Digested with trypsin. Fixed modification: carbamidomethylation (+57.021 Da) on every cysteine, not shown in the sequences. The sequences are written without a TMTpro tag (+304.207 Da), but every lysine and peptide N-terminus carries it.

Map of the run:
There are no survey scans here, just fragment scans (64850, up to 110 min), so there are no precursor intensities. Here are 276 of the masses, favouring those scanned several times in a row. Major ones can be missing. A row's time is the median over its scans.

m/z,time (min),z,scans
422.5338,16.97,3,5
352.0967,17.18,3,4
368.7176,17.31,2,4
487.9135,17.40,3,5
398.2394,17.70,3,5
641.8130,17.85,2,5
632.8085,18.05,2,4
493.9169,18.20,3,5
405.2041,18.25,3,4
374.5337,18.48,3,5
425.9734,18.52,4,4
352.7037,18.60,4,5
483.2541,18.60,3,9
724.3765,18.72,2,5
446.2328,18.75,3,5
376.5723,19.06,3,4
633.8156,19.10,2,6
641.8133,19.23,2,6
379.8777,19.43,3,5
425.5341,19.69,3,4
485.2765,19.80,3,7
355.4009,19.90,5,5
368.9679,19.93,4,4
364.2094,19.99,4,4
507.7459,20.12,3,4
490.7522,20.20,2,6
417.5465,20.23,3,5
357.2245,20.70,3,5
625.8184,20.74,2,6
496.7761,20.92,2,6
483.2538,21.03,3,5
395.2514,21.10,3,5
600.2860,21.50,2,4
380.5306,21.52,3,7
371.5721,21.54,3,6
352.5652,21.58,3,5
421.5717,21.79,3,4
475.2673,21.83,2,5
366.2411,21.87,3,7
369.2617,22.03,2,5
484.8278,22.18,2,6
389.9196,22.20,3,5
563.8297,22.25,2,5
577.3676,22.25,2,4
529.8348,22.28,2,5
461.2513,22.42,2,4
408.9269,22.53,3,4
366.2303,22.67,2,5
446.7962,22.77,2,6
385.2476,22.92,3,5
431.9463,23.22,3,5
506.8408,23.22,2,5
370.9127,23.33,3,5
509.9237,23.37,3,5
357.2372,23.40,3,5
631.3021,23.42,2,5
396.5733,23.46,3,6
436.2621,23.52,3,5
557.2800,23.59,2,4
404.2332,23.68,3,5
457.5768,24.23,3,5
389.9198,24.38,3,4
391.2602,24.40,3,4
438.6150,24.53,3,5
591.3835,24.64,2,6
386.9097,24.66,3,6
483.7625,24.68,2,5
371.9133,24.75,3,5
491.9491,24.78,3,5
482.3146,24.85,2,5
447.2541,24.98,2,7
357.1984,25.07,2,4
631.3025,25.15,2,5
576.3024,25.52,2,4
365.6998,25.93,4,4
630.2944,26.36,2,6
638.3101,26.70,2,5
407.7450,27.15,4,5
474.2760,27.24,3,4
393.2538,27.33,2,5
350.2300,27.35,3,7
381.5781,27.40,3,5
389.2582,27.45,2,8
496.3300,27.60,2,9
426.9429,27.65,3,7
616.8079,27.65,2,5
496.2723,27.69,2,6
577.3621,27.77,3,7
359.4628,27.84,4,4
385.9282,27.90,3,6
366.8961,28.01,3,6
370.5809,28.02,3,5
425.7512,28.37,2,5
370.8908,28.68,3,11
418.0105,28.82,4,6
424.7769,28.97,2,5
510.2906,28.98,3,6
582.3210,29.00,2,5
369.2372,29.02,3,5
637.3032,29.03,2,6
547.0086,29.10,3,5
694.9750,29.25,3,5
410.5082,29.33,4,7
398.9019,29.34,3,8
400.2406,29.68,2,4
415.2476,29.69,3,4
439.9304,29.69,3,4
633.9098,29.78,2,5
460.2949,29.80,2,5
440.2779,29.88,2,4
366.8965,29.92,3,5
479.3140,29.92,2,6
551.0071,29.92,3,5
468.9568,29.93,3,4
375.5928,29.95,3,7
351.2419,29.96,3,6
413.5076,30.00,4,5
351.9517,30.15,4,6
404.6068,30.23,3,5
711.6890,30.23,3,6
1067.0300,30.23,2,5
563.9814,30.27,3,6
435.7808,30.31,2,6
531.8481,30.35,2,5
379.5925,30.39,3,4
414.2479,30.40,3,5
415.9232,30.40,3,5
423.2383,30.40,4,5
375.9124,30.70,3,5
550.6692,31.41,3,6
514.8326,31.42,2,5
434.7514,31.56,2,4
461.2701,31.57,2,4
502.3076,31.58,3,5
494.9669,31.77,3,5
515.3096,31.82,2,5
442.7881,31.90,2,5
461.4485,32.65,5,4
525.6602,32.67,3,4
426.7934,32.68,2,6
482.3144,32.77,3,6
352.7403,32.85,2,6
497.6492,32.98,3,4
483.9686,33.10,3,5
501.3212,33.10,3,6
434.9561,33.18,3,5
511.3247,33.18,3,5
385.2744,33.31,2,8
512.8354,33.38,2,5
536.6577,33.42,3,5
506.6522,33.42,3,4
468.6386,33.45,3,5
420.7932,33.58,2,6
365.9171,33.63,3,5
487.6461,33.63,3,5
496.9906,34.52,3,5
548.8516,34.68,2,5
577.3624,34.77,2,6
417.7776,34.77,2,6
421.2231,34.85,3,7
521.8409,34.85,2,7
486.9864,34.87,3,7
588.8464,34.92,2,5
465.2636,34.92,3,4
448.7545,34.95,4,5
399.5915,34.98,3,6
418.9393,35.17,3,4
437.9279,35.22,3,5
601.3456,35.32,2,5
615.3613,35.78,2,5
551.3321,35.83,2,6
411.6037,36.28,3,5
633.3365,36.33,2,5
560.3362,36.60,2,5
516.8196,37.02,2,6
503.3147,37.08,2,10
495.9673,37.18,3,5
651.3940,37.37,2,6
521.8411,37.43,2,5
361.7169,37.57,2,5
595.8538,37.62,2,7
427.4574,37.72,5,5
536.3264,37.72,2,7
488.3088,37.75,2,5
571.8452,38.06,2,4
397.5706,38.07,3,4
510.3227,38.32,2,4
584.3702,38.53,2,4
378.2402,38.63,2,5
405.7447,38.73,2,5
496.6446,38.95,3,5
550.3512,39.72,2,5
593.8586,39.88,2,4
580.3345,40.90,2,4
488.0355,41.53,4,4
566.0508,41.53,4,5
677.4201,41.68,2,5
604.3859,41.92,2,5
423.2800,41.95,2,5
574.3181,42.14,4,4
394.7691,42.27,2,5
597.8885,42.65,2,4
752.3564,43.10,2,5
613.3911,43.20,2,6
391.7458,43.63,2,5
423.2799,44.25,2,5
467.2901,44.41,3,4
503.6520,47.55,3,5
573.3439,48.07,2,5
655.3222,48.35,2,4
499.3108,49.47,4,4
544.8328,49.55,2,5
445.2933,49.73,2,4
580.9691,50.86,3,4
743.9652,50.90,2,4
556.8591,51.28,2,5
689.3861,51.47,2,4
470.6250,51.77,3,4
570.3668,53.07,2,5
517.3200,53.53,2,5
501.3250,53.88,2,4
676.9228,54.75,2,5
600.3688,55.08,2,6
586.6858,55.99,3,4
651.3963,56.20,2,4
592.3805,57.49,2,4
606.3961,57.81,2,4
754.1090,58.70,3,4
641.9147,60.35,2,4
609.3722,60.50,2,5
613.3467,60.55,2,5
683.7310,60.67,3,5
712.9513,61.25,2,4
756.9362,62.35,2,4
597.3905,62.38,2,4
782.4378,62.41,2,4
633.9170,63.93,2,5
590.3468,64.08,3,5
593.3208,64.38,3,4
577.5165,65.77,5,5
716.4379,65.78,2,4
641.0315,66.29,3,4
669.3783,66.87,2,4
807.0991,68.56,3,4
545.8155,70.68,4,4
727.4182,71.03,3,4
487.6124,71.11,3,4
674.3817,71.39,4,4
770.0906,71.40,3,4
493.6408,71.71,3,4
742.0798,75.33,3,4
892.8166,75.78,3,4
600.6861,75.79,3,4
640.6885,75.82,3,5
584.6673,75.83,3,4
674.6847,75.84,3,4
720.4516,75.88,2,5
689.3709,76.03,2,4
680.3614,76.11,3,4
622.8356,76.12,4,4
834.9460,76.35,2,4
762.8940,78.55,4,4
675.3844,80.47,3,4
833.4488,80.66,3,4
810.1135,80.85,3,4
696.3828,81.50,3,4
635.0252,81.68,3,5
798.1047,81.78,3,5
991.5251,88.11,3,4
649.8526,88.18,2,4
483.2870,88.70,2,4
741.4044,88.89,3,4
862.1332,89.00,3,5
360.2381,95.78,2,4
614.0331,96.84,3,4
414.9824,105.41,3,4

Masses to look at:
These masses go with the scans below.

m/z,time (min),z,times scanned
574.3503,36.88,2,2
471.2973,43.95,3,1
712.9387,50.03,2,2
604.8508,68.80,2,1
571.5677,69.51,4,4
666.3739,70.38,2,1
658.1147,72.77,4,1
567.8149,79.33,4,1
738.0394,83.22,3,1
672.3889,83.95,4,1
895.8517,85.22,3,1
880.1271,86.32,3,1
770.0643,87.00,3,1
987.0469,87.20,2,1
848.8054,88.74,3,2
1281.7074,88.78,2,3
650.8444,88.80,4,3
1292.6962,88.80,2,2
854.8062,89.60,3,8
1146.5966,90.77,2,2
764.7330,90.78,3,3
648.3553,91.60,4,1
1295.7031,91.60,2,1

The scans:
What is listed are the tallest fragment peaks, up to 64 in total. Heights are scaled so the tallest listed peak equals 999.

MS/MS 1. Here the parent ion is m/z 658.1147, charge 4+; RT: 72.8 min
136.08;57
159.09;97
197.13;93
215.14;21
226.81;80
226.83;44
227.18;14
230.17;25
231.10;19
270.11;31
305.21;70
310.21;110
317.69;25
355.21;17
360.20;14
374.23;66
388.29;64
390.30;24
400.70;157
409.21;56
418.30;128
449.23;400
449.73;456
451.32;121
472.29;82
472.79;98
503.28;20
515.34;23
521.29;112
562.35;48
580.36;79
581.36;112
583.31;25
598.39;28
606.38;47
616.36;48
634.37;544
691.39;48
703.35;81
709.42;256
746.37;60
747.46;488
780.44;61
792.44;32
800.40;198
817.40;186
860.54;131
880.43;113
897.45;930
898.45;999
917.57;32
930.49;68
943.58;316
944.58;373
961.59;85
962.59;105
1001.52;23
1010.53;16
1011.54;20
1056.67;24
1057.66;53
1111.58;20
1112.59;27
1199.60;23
Ions assigned: 136.08 imm(Y), 159.09 imm(W), 305.21 intact tag, 390.30 a1, 418.30 b1, 451.32 y1, 562.35 y2-H2O, 580.36 y2, 581.36 b2, 691.39 y3-H2O, 709.42 b3, 780.44 y4
What it could be:
1) LYQWTEEKYAEEK | 90%
Probably mixed in: ESILLTIPPGSQAGQR, 3+, precursor 657.71. Ions: 360.20 y3, 521.29 b2, 634.37 b3, 703.35 y7, 747.46 b4, 800.40 y8, 860.54 b5, 897.45 y9, 961.59 b6, 1010.53 y10, 1111.58 y11

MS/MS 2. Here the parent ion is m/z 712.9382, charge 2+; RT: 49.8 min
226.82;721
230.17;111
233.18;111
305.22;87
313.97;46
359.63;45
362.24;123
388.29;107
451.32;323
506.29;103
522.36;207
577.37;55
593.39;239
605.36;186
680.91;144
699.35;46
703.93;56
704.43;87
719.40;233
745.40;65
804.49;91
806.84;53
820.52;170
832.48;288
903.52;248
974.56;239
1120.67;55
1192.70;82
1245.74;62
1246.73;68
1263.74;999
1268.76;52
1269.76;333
Ions assigned: 305.22 intact tag, 362.24 b1, 451.32 y1, 506.29 b3, 522.36 y2, 577.37 a4, 593.39 y3, 605.36 b4, 703.93 precursor-H2O++, 704.43 precursor-NH3++, 719.40 b5, 804.49 a6, 820.52 y5, 832.48 b6, 903.52 b7, 974.56 b8
What it could be:
1) GSGVNIAAK | 99%

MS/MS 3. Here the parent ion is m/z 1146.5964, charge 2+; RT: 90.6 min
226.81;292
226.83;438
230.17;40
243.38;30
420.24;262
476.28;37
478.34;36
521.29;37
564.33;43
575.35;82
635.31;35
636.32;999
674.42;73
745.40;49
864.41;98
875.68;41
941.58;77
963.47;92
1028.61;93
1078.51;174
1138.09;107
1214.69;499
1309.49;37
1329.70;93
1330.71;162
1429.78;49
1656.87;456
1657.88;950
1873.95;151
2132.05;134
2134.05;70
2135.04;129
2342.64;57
Ions assigned: 420.24 b1, 476.28 y4, 521.29 b2, 575.35 y5, 636.32 b3, 674.42 y6, 864.41 b5, 941.58 y9, 963.47 b6, 1028.61 y10, 1078.51 b7, 1138.09 precursor-NH3++, 1214.69 y11, 1329.70 y12, 1656.87 y15
What it could be:
1) DTDPMVDWSGPLVVLTSR | 99%

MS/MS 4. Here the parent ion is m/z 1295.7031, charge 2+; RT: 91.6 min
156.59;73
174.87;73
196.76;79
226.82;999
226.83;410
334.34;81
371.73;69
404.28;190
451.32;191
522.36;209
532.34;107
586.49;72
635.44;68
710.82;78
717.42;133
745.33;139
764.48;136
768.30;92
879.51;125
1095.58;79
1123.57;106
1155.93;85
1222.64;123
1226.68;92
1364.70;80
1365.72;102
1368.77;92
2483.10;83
Ions assigned: 404.28 b1, 451.32 y1, 522.36 y2, 532.34 b2, 635.44 y3, 717.42 b4, 764.48 y4, 879.51 y5, 1095.58 a7, 1123.57 b7, 1222.64 b8, 1368.77 y10
What it could be:
1) VQNAS(+27.99)YQVAAYLADEIAK | 85%

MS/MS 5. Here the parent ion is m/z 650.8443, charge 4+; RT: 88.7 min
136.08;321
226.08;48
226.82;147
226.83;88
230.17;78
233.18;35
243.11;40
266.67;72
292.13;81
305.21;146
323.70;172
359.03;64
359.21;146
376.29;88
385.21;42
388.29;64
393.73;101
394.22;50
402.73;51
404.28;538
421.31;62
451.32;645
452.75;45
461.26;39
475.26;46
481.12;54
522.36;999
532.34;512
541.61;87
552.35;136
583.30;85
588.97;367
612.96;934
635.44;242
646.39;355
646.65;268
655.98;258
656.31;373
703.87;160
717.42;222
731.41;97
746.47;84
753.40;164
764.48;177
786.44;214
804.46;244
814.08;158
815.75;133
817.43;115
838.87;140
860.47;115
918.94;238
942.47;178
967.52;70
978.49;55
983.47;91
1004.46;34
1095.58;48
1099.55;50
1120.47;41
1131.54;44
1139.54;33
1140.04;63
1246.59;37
Against scan 4, the neutral mass is about 9.96 Da heavier. Recurring here: that scan's b1, b2, b4, y1, y2, y3 and y4.
Ions assigned: 136.08 imm(Y), 243.11 int(QN), 292.13 int(YQ), 305.21 intact tag, 376.29 a1, 404.28 b1, 451.32 y1, 522.36 y2, 532.34 b2, 635.44 y3, 646.39 b3, 703.87 y10++, 717.42 b4, 746.47 y4-H2O, 753.40 y11++, 764.48 y4, 786.44 b5-H2O, 804.46 b5, 817.43 y12++, 942.47 y14++, 967.52 b6, 1095.58 b7
What it could be:
1) VQNASYQVAAYLADEIAK and a calcium ion in place of two protons (+37.947 Da), position not fixed by the fragments | 90%

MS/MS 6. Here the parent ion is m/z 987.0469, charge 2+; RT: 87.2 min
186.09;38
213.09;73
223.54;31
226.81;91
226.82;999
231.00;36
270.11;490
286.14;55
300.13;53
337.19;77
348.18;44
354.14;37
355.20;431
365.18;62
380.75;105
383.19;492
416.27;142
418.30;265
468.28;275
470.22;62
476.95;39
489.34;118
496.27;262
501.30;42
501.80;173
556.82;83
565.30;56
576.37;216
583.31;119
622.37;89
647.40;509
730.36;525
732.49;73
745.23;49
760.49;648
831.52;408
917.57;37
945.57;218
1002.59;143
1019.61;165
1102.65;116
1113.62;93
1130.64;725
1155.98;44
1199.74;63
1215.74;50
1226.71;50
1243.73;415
Ions assigned: 186.09 int(AN), 213.09 int(PD), 270.11 int(PDG), 286.14 int(DGL), 300.13 int(NGQ), 348.18 y3, 383.19 int(IPDG), 418.30 b1, 489.34 b2, 496.27 int(PDGLL), 576.37 b3, 583.31 int(PDGLLS), 647.40 b4, 730.36 y7, 732.49 a5, 760.49 b5, 831.52 b6, 917.57 a7, 945.57 b7, 1002.59 b8, 1102.65 a9, 1113.62 b9-NH3, 1130.64 b9, 1215.74 a10, 1226.71 b10-NH3, 1243.73 b10
What it could be:
1) IASAIANGQIPDGLLSE | 99%

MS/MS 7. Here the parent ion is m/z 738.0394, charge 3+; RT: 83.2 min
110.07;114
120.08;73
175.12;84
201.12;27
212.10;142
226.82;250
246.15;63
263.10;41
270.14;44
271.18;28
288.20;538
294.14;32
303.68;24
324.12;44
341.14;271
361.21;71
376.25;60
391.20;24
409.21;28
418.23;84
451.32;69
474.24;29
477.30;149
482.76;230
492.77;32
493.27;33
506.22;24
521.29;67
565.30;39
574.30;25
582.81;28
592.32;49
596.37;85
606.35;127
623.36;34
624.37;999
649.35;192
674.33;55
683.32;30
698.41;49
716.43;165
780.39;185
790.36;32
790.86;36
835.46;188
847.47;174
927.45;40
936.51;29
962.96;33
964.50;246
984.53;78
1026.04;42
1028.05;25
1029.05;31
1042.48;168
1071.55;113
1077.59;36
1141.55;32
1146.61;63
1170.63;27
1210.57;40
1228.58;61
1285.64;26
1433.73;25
Ions assigned: 110.07 imm(H), 120.08 imm(F), 175.12 y1, 271.18 y2-NH3, 288.20 y2, 492.77 y8++, 493.27 y8++ 13C, 521.29 b2, 592.32 b3, 649.35 b4, 683.32 b10++, 716.43 y6, 780.39 b5, 790.36 b12-H2O++, 790.86 b12-H2O++ 13C, 847.47 y7, 927.45 b6, 962.96 b15++, 984.53 y8, 1042.48 b7, 1071.55 y9, 1141.55 b8, 1170.63 y10, 1210.57 b9-H2O, 1228.58 b9
What it could be:
1) TDAGMFDVSHMTIVDLR | 99%

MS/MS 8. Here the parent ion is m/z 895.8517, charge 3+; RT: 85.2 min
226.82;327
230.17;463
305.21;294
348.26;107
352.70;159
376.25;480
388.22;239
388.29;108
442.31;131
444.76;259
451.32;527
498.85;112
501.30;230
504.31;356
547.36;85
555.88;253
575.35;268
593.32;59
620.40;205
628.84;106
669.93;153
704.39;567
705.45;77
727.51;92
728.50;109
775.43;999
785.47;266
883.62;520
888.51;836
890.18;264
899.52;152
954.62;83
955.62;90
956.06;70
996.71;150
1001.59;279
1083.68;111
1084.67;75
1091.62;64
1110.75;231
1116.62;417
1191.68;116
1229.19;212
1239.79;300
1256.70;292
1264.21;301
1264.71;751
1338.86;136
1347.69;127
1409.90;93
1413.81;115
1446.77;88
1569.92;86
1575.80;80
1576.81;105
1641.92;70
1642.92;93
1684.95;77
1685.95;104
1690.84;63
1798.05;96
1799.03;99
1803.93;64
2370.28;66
Ions assigned: 305.21 intact tag, 348.26 a1, 376.25 b1, 442.31 y2++, 451.32 y1, 498.85 y3++, 504.31 b2, 547.36 a3, 555.88 y4++, 575.35 b3, 620.40 y5++, 669.93 y6++, 704.39 b4, 705.45 y7++, 775.43 b5, 785.47 y8++, 883.62 y2, 888.51 b6, 890.18 precursor-NH3+++, 899.52 y10++, 956.06 y11++, 996.71 y3, 1001.59 b7, 1091.62 y14++, 1110.75 y4, 1116.62 b8, 1239.79 y5, 1338.86 y6, 1347.69 b10, 1409.90 y7, 1446.77 b11, 1569.92 y8, 1575.80 b12, 1576.81 b12 13C, 1684.95 y9, 1685.95 y9 13C, 1798.05 y10
What it could be:
1) AQAEAILDCAVENIKK | 99%

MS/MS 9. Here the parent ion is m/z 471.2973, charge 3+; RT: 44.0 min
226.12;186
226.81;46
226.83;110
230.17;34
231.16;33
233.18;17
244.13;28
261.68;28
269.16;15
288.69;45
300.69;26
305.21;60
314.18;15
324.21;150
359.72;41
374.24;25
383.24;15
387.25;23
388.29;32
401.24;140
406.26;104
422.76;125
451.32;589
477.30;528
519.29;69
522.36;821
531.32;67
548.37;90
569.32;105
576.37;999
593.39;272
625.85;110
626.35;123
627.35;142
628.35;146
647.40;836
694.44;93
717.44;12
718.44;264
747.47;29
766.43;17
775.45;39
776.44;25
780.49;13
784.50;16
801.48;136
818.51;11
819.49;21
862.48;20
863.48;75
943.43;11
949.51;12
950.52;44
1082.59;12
Ions assigned: 226.12 int(AAT-H2O), 244.13 int(AAT), 261.68 y2++, 288.69 y3-NH3++, 305.21 intact tag, 374.24 y5-H2O++, 383.24 y5++, 406.26 b1, 451.32 y1, 477.30 b2, 522.36 y2, 548.37 a3, 576.37 b3, 593.39 y3, 647.40 b4, 694.44 y4, 718.44 b5, 747.47 y5-H2O, 801.48 b6-H2O, 818.51 y6-H2O, 819.49 b6
What it could be:
1) TAVAATAAK | 99%

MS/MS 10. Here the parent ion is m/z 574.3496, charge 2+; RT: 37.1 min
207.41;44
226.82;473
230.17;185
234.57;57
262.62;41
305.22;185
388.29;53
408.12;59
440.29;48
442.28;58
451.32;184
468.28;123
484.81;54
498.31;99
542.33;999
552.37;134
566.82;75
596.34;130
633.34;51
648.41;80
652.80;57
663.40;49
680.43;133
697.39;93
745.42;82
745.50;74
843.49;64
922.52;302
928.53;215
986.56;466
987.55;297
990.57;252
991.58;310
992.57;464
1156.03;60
Ions assigned: no assignments
What it could be: no peptide assigned

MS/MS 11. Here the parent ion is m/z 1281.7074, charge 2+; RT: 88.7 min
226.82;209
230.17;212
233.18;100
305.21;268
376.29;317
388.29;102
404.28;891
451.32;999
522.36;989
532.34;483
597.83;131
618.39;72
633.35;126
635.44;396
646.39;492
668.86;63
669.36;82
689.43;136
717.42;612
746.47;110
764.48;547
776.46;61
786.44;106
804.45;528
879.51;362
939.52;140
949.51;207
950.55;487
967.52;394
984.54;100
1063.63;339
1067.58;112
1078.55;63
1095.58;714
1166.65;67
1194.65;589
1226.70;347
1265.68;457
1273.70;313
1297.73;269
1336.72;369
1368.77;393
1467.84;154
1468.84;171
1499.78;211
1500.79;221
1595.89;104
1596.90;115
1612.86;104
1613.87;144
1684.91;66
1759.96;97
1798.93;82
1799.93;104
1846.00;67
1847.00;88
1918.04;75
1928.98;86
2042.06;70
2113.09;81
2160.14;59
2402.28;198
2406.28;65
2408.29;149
Relative to scan 4, the neutral mass is about 27.99 Da lighter. The peaks in common include that scan's b2, b4, y1, y2, y3, y4, y5 and y10. Shifted by that mass: scan 4's b7 to 1095.58, b8 to 1194.65.
Ions assigned: 305.21 intact tag, 376.29 a1, 404.28 b1, 451.32 y1, 522.36 y2, 532.34 b2, 618.39 a3, 635.44 y3, 646.39 b3, 689.43 a4, 717.42 b4, 746.47 y4-H2O, 764.48 y4, 776.46 a5, 786.44 b5-H2O, 804.45 b5, 879.51 y5, 939.52 a6, 949.51 b6-H2O, 950.55 y6, 967.52 b6, 1063.63 y7, 1067.58 a7, 1078.55 b7-NH3, 1095.58 b7, 1166.65 a8, 1194.65 b8, 1226.70 y8, 1265.68 b9, 1297.73 y9, 1336.72 b10, 1368.77 y10, 1467.84 y11, 1468.84 y11 13C, 1499.78 b11, 1500.79 b11 13C, 1595.89 y12, 1596.90 y12 13C, 1612.86 b12, 1613.87 b12 13C, 1798.93 b14, 1799.93 b14 13C, 1846.00 y14, 1847.00 y14 13C
What it could be:
1) VQNASYQVAAYLADEIAK | 99%

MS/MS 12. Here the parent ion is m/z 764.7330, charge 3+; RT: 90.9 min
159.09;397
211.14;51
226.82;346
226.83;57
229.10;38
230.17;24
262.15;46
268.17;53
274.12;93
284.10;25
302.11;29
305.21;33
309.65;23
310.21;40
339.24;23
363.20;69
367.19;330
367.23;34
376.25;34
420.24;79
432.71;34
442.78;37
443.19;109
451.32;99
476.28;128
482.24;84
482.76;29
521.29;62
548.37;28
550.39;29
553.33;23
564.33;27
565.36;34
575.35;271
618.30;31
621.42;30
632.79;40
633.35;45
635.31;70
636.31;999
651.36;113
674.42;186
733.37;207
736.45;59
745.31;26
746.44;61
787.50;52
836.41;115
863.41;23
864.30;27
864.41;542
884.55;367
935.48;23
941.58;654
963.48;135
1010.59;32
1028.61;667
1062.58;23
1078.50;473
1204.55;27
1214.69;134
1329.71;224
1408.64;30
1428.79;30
Same neutral mass as scan 3, at another charge and at about the same time. Recurring here: scan 3's b7, y4, y5, y6, y9, y10, y11 and y12.
Ions assigned: 159.09 imm(W), 211.14 int(PL), 229.10 int(PM), 262.15 y2, 268.17 int(GPL), 274.12 int(WS), 302.11 int(DW), 305.21 intact tag, 310.21 int(PLV), 363.20 y3, 367.23 int(GPLV), 420.24 b1, 442.78 y8++, 443.19 int(DPMV), 476.28 y4, 521.29 b2, 575.35 y5, 618.30 b3-H2O, 636.31 b3, 674.42 y6, 733.37 b4, 787.50 y7, 836.41 a5, 864.41 b5, 884.55 y8, 935.48 a6, 941.58 y9, 963.48 b6, 1010.59 y10-H2O, 1028.61 y10, 1078.50 b7, 1214.69 y11, 1329.71 y12, 1408.64 b10, 1428.79 y13
What it could be:
1) DTDPMVDWSGPLVVLTSR | 99%

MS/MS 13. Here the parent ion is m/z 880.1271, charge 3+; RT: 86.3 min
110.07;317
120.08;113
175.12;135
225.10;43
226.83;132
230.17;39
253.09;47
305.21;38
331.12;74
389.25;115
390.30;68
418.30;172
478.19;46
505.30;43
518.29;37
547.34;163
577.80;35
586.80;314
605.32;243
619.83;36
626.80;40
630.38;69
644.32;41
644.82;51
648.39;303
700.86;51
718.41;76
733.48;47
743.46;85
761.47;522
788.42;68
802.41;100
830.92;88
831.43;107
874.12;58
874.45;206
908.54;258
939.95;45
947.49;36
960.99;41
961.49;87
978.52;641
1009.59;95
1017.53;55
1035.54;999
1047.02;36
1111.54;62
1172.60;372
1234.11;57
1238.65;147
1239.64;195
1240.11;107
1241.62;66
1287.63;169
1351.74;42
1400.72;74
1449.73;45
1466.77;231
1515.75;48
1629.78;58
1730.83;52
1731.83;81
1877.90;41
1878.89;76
Ions assigned: 110.07 imm(H), 120.08 imm(F), 175.12 y1, 225.10 int(DH-CO), 253.09 int(DH), 305.21 intact tag, 331.12 int(TND), 389.25 y3, 390.30 a1, 418.30 b1, 478.19 int(FTND), 518.29 y4, 547.34 b2, 577.80 y10-H2O++, 586.80 y10++, 605.32 y5, 630.38 b3-H2O, 644.32 y11++, 644.82 y11++ 13C, 648.39 b3, 700.86 y12++, 718.41 y6, 733.48 a4, 743.46 b4-H2O, 761.47 b4, 802.41 b11++, 830.92 b12++, 831.43 b12++ 13C, 874.12 precursor-H2O+++, 874.45 precursor-NH3+++, 908.54 b5, 960.99 b14++, 961.49 y8-NH3, 978.52 y8, 1009.59 b6, 1017.53 b15++, 1035.54 y9, 1172.60 y10, 1238.65 b8, 1287.63 y11, 1351.74 b9, 1400.72 y12, 1449.73 b10-NH3, 1466.77 b10, 1515.75 y13, 1629.78 y14, 1730.83 y15, 1731.83 y15 13C, 1877.90 y16, 1878.89 y16 13C
What it could be:
1) IETLFTNDLDHGPYISETLR | 99%

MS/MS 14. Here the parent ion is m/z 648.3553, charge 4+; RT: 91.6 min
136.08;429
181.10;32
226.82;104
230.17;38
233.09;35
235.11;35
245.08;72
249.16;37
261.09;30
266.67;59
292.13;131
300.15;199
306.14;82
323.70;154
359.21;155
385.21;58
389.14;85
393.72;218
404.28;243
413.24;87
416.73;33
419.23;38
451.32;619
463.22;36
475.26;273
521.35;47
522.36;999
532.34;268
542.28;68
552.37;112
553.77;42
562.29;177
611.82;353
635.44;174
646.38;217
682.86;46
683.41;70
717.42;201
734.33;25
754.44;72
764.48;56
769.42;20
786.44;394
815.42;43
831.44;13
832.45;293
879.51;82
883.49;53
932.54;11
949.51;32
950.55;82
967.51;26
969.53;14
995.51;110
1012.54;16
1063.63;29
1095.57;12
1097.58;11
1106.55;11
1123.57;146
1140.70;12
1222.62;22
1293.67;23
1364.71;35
Same neutral mass as scan 4, at another charge and at about the same time. Recurring here: scan 4's b2, b4, b7, y1, y2, y3, y4 and y5.
Ions assigned: 136.08 imm(Y), 235.11 int(AY), 245.08 int(DE), 292.13 int(YQ), 300.15 int(LAD), 306.14 int(AAY), 404.28 b1, 419.23 int(AAYL), 451.32 y1, 463.22 int(YLAD), 522.36 y2, 532.34 b2, 635.44 y3, 646.38 b3, 717.42 b4, 764.48 y4, 815.42 b5-NH3, 832.45 b5, 879.51 y5, 932.54 y6-H2O, 950.55 y6, 967.51 a6, 995.51 b6, 1063.63 y7, 1095.57 a7, 1106.55 b7-NH3, 1123.57 b7, 1293.67 b9, 1364.71 b10
What it could be:
1) VQNAS(+27.99)YQVAAYLADEIAK | 90%

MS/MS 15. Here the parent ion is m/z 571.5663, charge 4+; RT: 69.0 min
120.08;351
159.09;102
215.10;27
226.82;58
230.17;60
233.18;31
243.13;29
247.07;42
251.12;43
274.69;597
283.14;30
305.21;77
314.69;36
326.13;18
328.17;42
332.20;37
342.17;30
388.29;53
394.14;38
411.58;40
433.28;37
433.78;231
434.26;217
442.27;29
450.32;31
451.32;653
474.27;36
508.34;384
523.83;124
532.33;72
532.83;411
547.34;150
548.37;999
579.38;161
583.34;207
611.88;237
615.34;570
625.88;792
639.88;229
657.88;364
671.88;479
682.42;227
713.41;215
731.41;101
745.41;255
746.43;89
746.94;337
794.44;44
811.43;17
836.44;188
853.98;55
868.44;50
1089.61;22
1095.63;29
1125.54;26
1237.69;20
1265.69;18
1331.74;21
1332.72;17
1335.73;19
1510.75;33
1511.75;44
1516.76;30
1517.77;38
Ions assigned: 120.08 imm(F), 247.07 int(MD), 274.69 y2++, 283.14 int(PGQ), 305.21 intact tag, 332.20 y3++, 394.14 int(FMD), 434.26 b1, 451.32 y1, 474.27 b5++, 547.34 b2, 548.37 y2, 615.34 b8++, 671.88 b9++, 745.41 b10++, 794.44 y4, 811.43 y11-H2O++, 868.44 b12++
What it could be:
1) EIPM(+15.99)RPGQLFMDPK | 99%

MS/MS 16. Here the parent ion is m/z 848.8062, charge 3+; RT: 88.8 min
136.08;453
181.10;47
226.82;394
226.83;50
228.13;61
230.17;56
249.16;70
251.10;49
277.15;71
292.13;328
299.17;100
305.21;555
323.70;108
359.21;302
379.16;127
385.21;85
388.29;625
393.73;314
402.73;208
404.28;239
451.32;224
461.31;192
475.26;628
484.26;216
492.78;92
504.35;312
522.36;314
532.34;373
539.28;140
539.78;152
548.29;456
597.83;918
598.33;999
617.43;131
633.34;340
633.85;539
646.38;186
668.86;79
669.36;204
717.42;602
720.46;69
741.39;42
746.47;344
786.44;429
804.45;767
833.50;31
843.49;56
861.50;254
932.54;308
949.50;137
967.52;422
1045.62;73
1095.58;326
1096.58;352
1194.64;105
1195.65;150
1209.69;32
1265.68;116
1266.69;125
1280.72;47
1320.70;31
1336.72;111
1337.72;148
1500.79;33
Ions assigned: 136.08 imm(Y), 299.17 int(QVA), 305.21 intact tag, 379.16 int(SYQ), 404.28 b1, 451.32 y1, 504.35 a2, 522.36 y2, 532.34 b2, 617.43 y3-H2O, 646.38 b3, 717.42 b4, 746.47 y4, 786.44 b5-H2O, 804.45 b5, 843.49 y5-H2O, 861.50 y5, 932.54 y6, 949.50 b6-H2O, 967.52 b6, 1045.62 y7, 1095.58 b7, 1096.58 b7 13C, 1194.64 b8, 1195.65 b8 13C, 1265.68 b9, 1266.69 b9 13C, 1336.72 b10, 1337.72 b10 13C
What it could be:
1) VQNASYQVAAYLADE(-18.01)IAK | 35%
2) VQNASYQVAAYLAD(-18.01)EIAK | 10%
The doubt is over which residue is modified.

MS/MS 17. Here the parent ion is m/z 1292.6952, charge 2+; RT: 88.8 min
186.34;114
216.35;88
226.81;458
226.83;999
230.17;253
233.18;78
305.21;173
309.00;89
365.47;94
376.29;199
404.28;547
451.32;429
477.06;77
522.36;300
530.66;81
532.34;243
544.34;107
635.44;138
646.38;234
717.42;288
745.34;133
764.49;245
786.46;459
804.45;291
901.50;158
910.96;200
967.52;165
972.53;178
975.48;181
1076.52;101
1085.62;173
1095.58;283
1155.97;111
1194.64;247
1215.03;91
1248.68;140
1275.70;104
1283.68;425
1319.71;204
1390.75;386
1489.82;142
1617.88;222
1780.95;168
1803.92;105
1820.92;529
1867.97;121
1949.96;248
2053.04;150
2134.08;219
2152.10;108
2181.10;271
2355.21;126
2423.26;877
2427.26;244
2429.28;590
Relative to scan 11, this peptide measures about 21.98 Da heavier. Recurring here: that scan's b5, b6, b7, b8, y1, y2, y3 and y4. Moved by the same mass: scan 11's b14 to 1820.92, y5 to 901.50, y6 to 972.53, y7 to 1085.62, y8 to 1248.68.
Ions assigned: 305.21 intact tag, 376.29 a1, 404.28 b1, 451.32 y1, 522.36 y2, 532.34 b2, 635.44 y3, 646.38 b3, 717.42 b4, 764.49 y4, 804.45 b5, 901.50 y5, 967.52 b6, 972.53 y6, 1085.62 y7, 1095.58 b7, 1194.64 b8, 1248.68 y8, 1283.68 precursor-H2O++, 1319.71 y9, 1390.75 y10, 1489.82 y11, 1617.88 y12, 1780.95 y13, 1820.92 b14, 1867.97 y14, 1949.96 b15, 2134.08 b17, 2181.10 y17
What it could be:
1) VQNASYQVAAYLADEIAK with a sodium ion in place of a proton (+21.982 Da) (unlocalised) | 90%

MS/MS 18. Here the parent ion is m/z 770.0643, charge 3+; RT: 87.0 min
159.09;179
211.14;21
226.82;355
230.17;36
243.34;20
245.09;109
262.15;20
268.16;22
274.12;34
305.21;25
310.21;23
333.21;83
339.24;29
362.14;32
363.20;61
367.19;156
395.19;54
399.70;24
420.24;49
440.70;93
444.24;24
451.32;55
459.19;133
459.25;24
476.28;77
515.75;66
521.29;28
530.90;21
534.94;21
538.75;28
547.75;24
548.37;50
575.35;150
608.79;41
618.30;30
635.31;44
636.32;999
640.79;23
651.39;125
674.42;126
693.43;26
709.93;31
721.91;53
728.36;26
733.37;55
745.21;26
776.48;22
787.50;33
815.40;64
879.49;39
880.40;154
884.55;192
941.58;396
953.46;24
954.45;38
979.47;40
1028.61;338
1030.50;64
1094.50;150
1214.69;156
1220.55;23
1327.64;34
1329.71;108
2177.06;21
Against scan 3, this peptide measures about 15.99 Da heavier. Shared peaks include that scan's b3, y4, y5, y6, y9, y10, y11 and y12. Shifted by that mass: that scan's b5 to 880.40, b6 to 979.47, b7 to 1094.50.
Ions assigned: 159.09 imm(W), 211.14 int(PL), 245.09 int(PM(+15.99)), 262.15 y2, 268.16 int(GPL), 274.12 int(WS), 305.21 intact tag, 310.21 int(PLV), 362.14 int(M(+15.99)VD), 363.20 y3, 420.24 b1, 459.19 int(DPM(+15.99)V), 459.25 y4-NH3, 476.28 y4, 521.29 b2, 575.35 y5, 618.30 b3-H2O, 636.32 b3, 674.42 y6, 733.37 b4, 787.50 y7, 880.40 b5, 884.55 y8, 941.58 y9, 979.47 b6, 1028.61 y10, 1030.50 b7-CH4SO, 1094.50 b7, 1214.69 y11, 1329.71 y12
What it could be:
1) DTDPM(+15.99)VDWSGPLVVLTSR | 99%

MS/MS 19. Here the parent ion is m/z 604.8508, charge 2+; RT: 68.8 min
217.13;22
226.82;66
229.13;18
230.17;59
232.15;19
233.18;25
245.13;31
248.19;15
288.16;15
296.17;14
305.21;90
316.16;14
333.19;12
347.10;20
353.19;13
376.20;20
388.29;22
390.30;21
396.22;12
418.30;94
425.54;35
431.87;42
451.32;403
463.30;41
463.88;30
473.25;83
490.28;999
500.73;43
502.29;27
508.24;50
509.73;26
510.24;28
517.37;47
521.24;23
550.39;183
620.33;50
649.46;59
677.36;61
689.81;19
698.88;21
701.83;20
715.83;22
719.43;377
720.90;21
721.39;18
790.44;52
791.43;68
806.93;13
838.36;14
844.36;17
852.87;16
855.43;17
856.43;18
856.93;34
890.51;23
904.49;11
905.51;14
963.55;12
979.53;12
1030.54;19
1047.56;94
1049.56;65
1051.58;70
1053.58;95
Ions assigned: 217.13 int(PF-CO), 229.13 y2-NH3, 245.13 int(PF), 305.21 intact tag, 316.16 int(PFA), 376.20 y3-NH3, 390.30 a1, 418.30 b1, 473.25 y4-NH3, 490.28 y4, 517.37 b2, 719.43 b4, 963.55 b6
What it could be:
1) LVSDPFAR | 80%

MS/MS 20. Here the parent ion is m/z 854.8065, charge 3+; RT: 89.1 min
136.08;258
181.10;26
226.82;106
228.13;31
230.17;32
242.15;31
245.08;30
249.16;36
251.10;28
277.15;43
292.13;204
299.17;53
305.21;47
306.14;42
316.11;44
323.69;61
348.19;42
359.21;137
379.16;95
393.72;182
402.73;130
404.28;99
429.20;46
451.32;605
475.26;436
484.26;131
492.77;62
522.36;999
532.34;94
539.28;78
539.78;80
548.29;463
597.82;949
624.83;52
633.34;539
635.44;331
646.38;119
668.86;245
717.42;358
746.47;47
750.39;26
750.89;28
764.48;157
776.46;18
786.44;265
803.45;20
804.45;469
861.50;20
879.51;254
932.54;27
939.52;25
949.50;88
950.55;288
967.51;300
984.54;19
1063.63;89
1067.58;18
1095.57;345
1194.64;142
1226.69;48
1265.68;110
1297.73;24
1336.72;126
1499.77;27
Same neutral mass as scan 11, at another charge and at about the same time. Shared peaks include scan 11's y2, y3, y4, y5, y6, y7, y8 and y9.
Ions assigned: 136.08 imm(Y), 228.13 int(QV), 242.15 int(VAA), 245.08 int(DE), 249.16 int(YL-CO), 251.10 int(SY), 277.15 int(YL), 292.13 int(YQ), 299.17 int(QVA), 305.21 intact tag, 306.14 int(AAY), 316.11 int(ADE), 348.19 int(AYL), 379.16 int(SYQ), 404.28 b1, 429.20 int(LADE), 451.32 y1, 522.36 y2, 532.34 b2, 635.44 y3, 646.38 b3, 717.42 b4, 746.47 y4-H2O, 764.48 y4, 776.46 a5, 786.44 b5-H2O, 804.45 b5, 861.50 y5-H2O, 879.51 y5, 932.54 y6-H2O, 939.52 a6, 949.50 b6-H2O, 950.55 y6, 967.51 b6, 1063.63 y7, 1067.58 a7, 1095.57 b7, 1194.64 b8, 1226.69 y8, 1265.68 b9, 1297.73 y9, 1336.72 b10, 1499.77 b11
What it could be:
1) VQNASYQVAAYLADEIAK | 99%

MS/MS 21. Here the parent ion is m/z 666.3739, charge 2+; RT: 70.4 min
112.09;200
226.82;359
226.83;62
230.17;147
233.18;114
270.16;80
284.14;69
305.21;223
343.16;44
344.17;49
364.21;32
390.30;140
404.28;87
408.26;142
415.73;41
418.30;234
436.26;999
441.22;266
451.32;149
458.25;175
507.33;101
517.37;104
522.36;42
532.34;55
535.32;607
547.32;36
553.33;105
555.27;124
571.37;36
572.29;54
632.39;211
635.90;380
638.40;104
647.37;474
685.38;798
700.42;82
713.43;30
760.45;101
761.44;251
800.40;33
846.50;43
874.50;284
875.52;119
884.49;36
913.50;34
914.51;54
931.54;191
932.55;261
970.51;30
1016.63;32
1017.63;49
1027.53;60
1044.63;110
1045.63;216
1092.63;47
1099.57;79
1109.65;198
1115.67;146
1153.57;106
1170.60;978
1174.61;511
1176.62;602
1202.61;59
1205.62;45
Ions assigned: 112.09 imm(R-NH3), 305.21 intact tag, 343.16 int(DIN), 344.17 y2-NH3, 441.22 y3-NH3, 458.25 y3, 532.34 b3, 555.27 y4-NH3, 572.29 y4, 647.37 b4, 685.38 y5, 760.45 b5, 800.40 y6, 846.50 a6, 874.50 b6, 970.51 y8
What it could be:
1) GGLDINPWR | 99%

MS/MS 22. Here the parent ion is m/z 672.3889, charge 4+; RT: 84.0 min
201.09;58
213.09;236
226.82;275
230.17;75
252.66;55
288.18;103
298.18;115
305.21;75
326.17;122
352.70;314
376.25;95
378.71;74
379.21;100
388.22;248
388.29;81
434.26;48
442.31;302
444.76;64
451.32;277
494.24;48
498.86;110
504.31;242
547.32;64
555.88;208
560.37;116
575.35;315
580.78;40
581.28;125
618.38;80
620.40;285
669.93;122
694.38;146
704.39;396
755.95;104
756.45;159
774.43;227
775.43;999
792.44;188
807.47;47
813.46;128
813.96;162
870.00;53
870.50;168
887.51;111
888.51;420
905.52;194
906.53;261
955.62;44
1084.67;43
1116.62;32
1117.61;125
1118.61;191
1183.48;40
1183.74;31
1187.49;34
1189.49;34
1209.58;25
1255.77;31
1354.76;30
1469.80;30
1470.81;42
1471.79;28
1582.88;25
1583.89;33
Ions assigned: 201.09 int(AE), 305.21 intact tag, 376.25 b1, 442.31 y2++, 451.32 y1, 498.86 y3++, 504.31 b2, 555.88 y4++, 575.35 b3, 620.40 y5++, 669.93 y6++, 704.39 b4, 775.43 b5, 870.50 b6-H2O, 888.51 b6, 1116.62 b8
What it could be:
1) AQAEAILDCAVENIKK selected as M+1 | 99%

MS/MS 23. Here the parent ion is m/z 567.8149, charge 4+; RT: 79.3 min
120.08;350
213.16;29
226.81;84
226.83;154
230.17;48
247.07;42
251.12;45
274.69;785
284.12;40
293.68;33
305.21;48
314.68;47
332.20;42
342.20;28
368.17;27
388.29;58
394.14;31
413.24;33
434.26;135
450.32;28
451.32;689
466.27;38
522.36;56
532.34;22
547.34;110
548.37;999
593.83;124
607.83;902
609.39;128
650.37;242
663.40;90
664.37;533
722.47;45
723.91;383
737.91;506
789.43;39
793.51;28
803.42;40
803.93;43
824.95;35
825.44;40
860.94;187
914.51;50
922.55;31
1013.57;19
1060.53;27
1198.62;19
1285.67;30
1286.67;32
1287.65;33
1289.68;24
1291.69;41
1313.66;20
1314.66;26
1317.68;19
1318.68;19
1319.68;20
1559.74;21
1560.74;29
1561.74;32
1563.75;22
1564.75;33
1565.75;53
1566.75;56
Against scan 15, the neutral mass is about 15.01 Da lighter. Recurring here: scan 15's b1, b2, y1, y2, y2++ and y3++. Moved by the same mass, divided by the ion's charge: scan 15's b8++ to 607.83, b9++ to 664.37, b10++ to 737.91, b12++ to 860.94.
Ions assigned: 120.08 imm(F), 247.07 int(MD), 274.69 y2++, 284.12 int(PGQ(+0.98)), 305.21 intact tag, 332.20 y3++, 394.14 int(FMD), 434.26 b1, 451.32 y1, 466.27 b5++, 547.34 b2, 548.37 y2, 607.83 b8++, 663.40 y3, 664.37 b9++, 737.91 b10++, 803.42 b11++, 803.93 y11-H2O++, 860.94 b12++, 914.51 b5-NH3
What it could be:
1) EIPMRPGQ(+0.98)LFMDPK | 95%

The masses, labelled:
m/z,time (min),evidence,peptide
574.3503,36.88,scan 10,not assigned
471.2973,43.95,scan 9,TAVAATAAK
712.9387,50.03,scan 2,GSGVNIAAK
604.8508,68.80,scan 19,LVSDPFAR (uncertain)
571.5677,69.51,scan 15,EIPM(+15.99)RPGQLFMDPK
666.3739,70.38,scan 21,GGLDINPWR
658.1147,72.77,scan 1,LYQWTEEKYAEEK
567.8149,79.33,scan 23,EIPMRPGQ(+0.98)LFMDPK
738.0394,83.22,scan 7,TDAGMFDVSHMTIVDLR
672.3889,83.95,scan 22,AQAEAILDCAVENIKK selected as M+1
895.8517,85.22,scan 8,AQAEAILDCAVENIKK
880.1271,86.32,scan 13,IETLFTNDLDHGPYISETLR
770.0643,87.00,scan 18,DTDPM(+15.99)VDWSGPLVVLTSR
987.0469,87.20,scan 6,IASAIANGQIPDGLLSE
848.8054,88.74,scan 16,VQNASYQVAAYLADE(-18.01)IAK (only a guess)
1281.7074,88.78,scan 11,VQNASYQVAAYLADEIAK
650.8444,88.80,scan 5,VQNASYQVAAYLADEIAK with a calcium ion in place of two protons (+37.947 Da) (unlocalised)
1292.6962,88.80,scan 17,VQNASYQVAAYLADEIAK + a sodium ion in place of a proton (+21.982 Da) (site open)
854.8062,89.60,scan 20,VQNASYQVAAYLADEIAK
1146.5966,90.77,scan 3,DTDPMVDWSGPLVVLTSR
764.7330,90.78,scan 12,DTDPMVDWSGPLVVLTSR
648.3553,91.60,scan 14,VQNAS(+27.99)YQVAAYLADEIAK
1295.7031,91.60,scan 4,VQNAS(+27.99)YQVAAYLADEIAK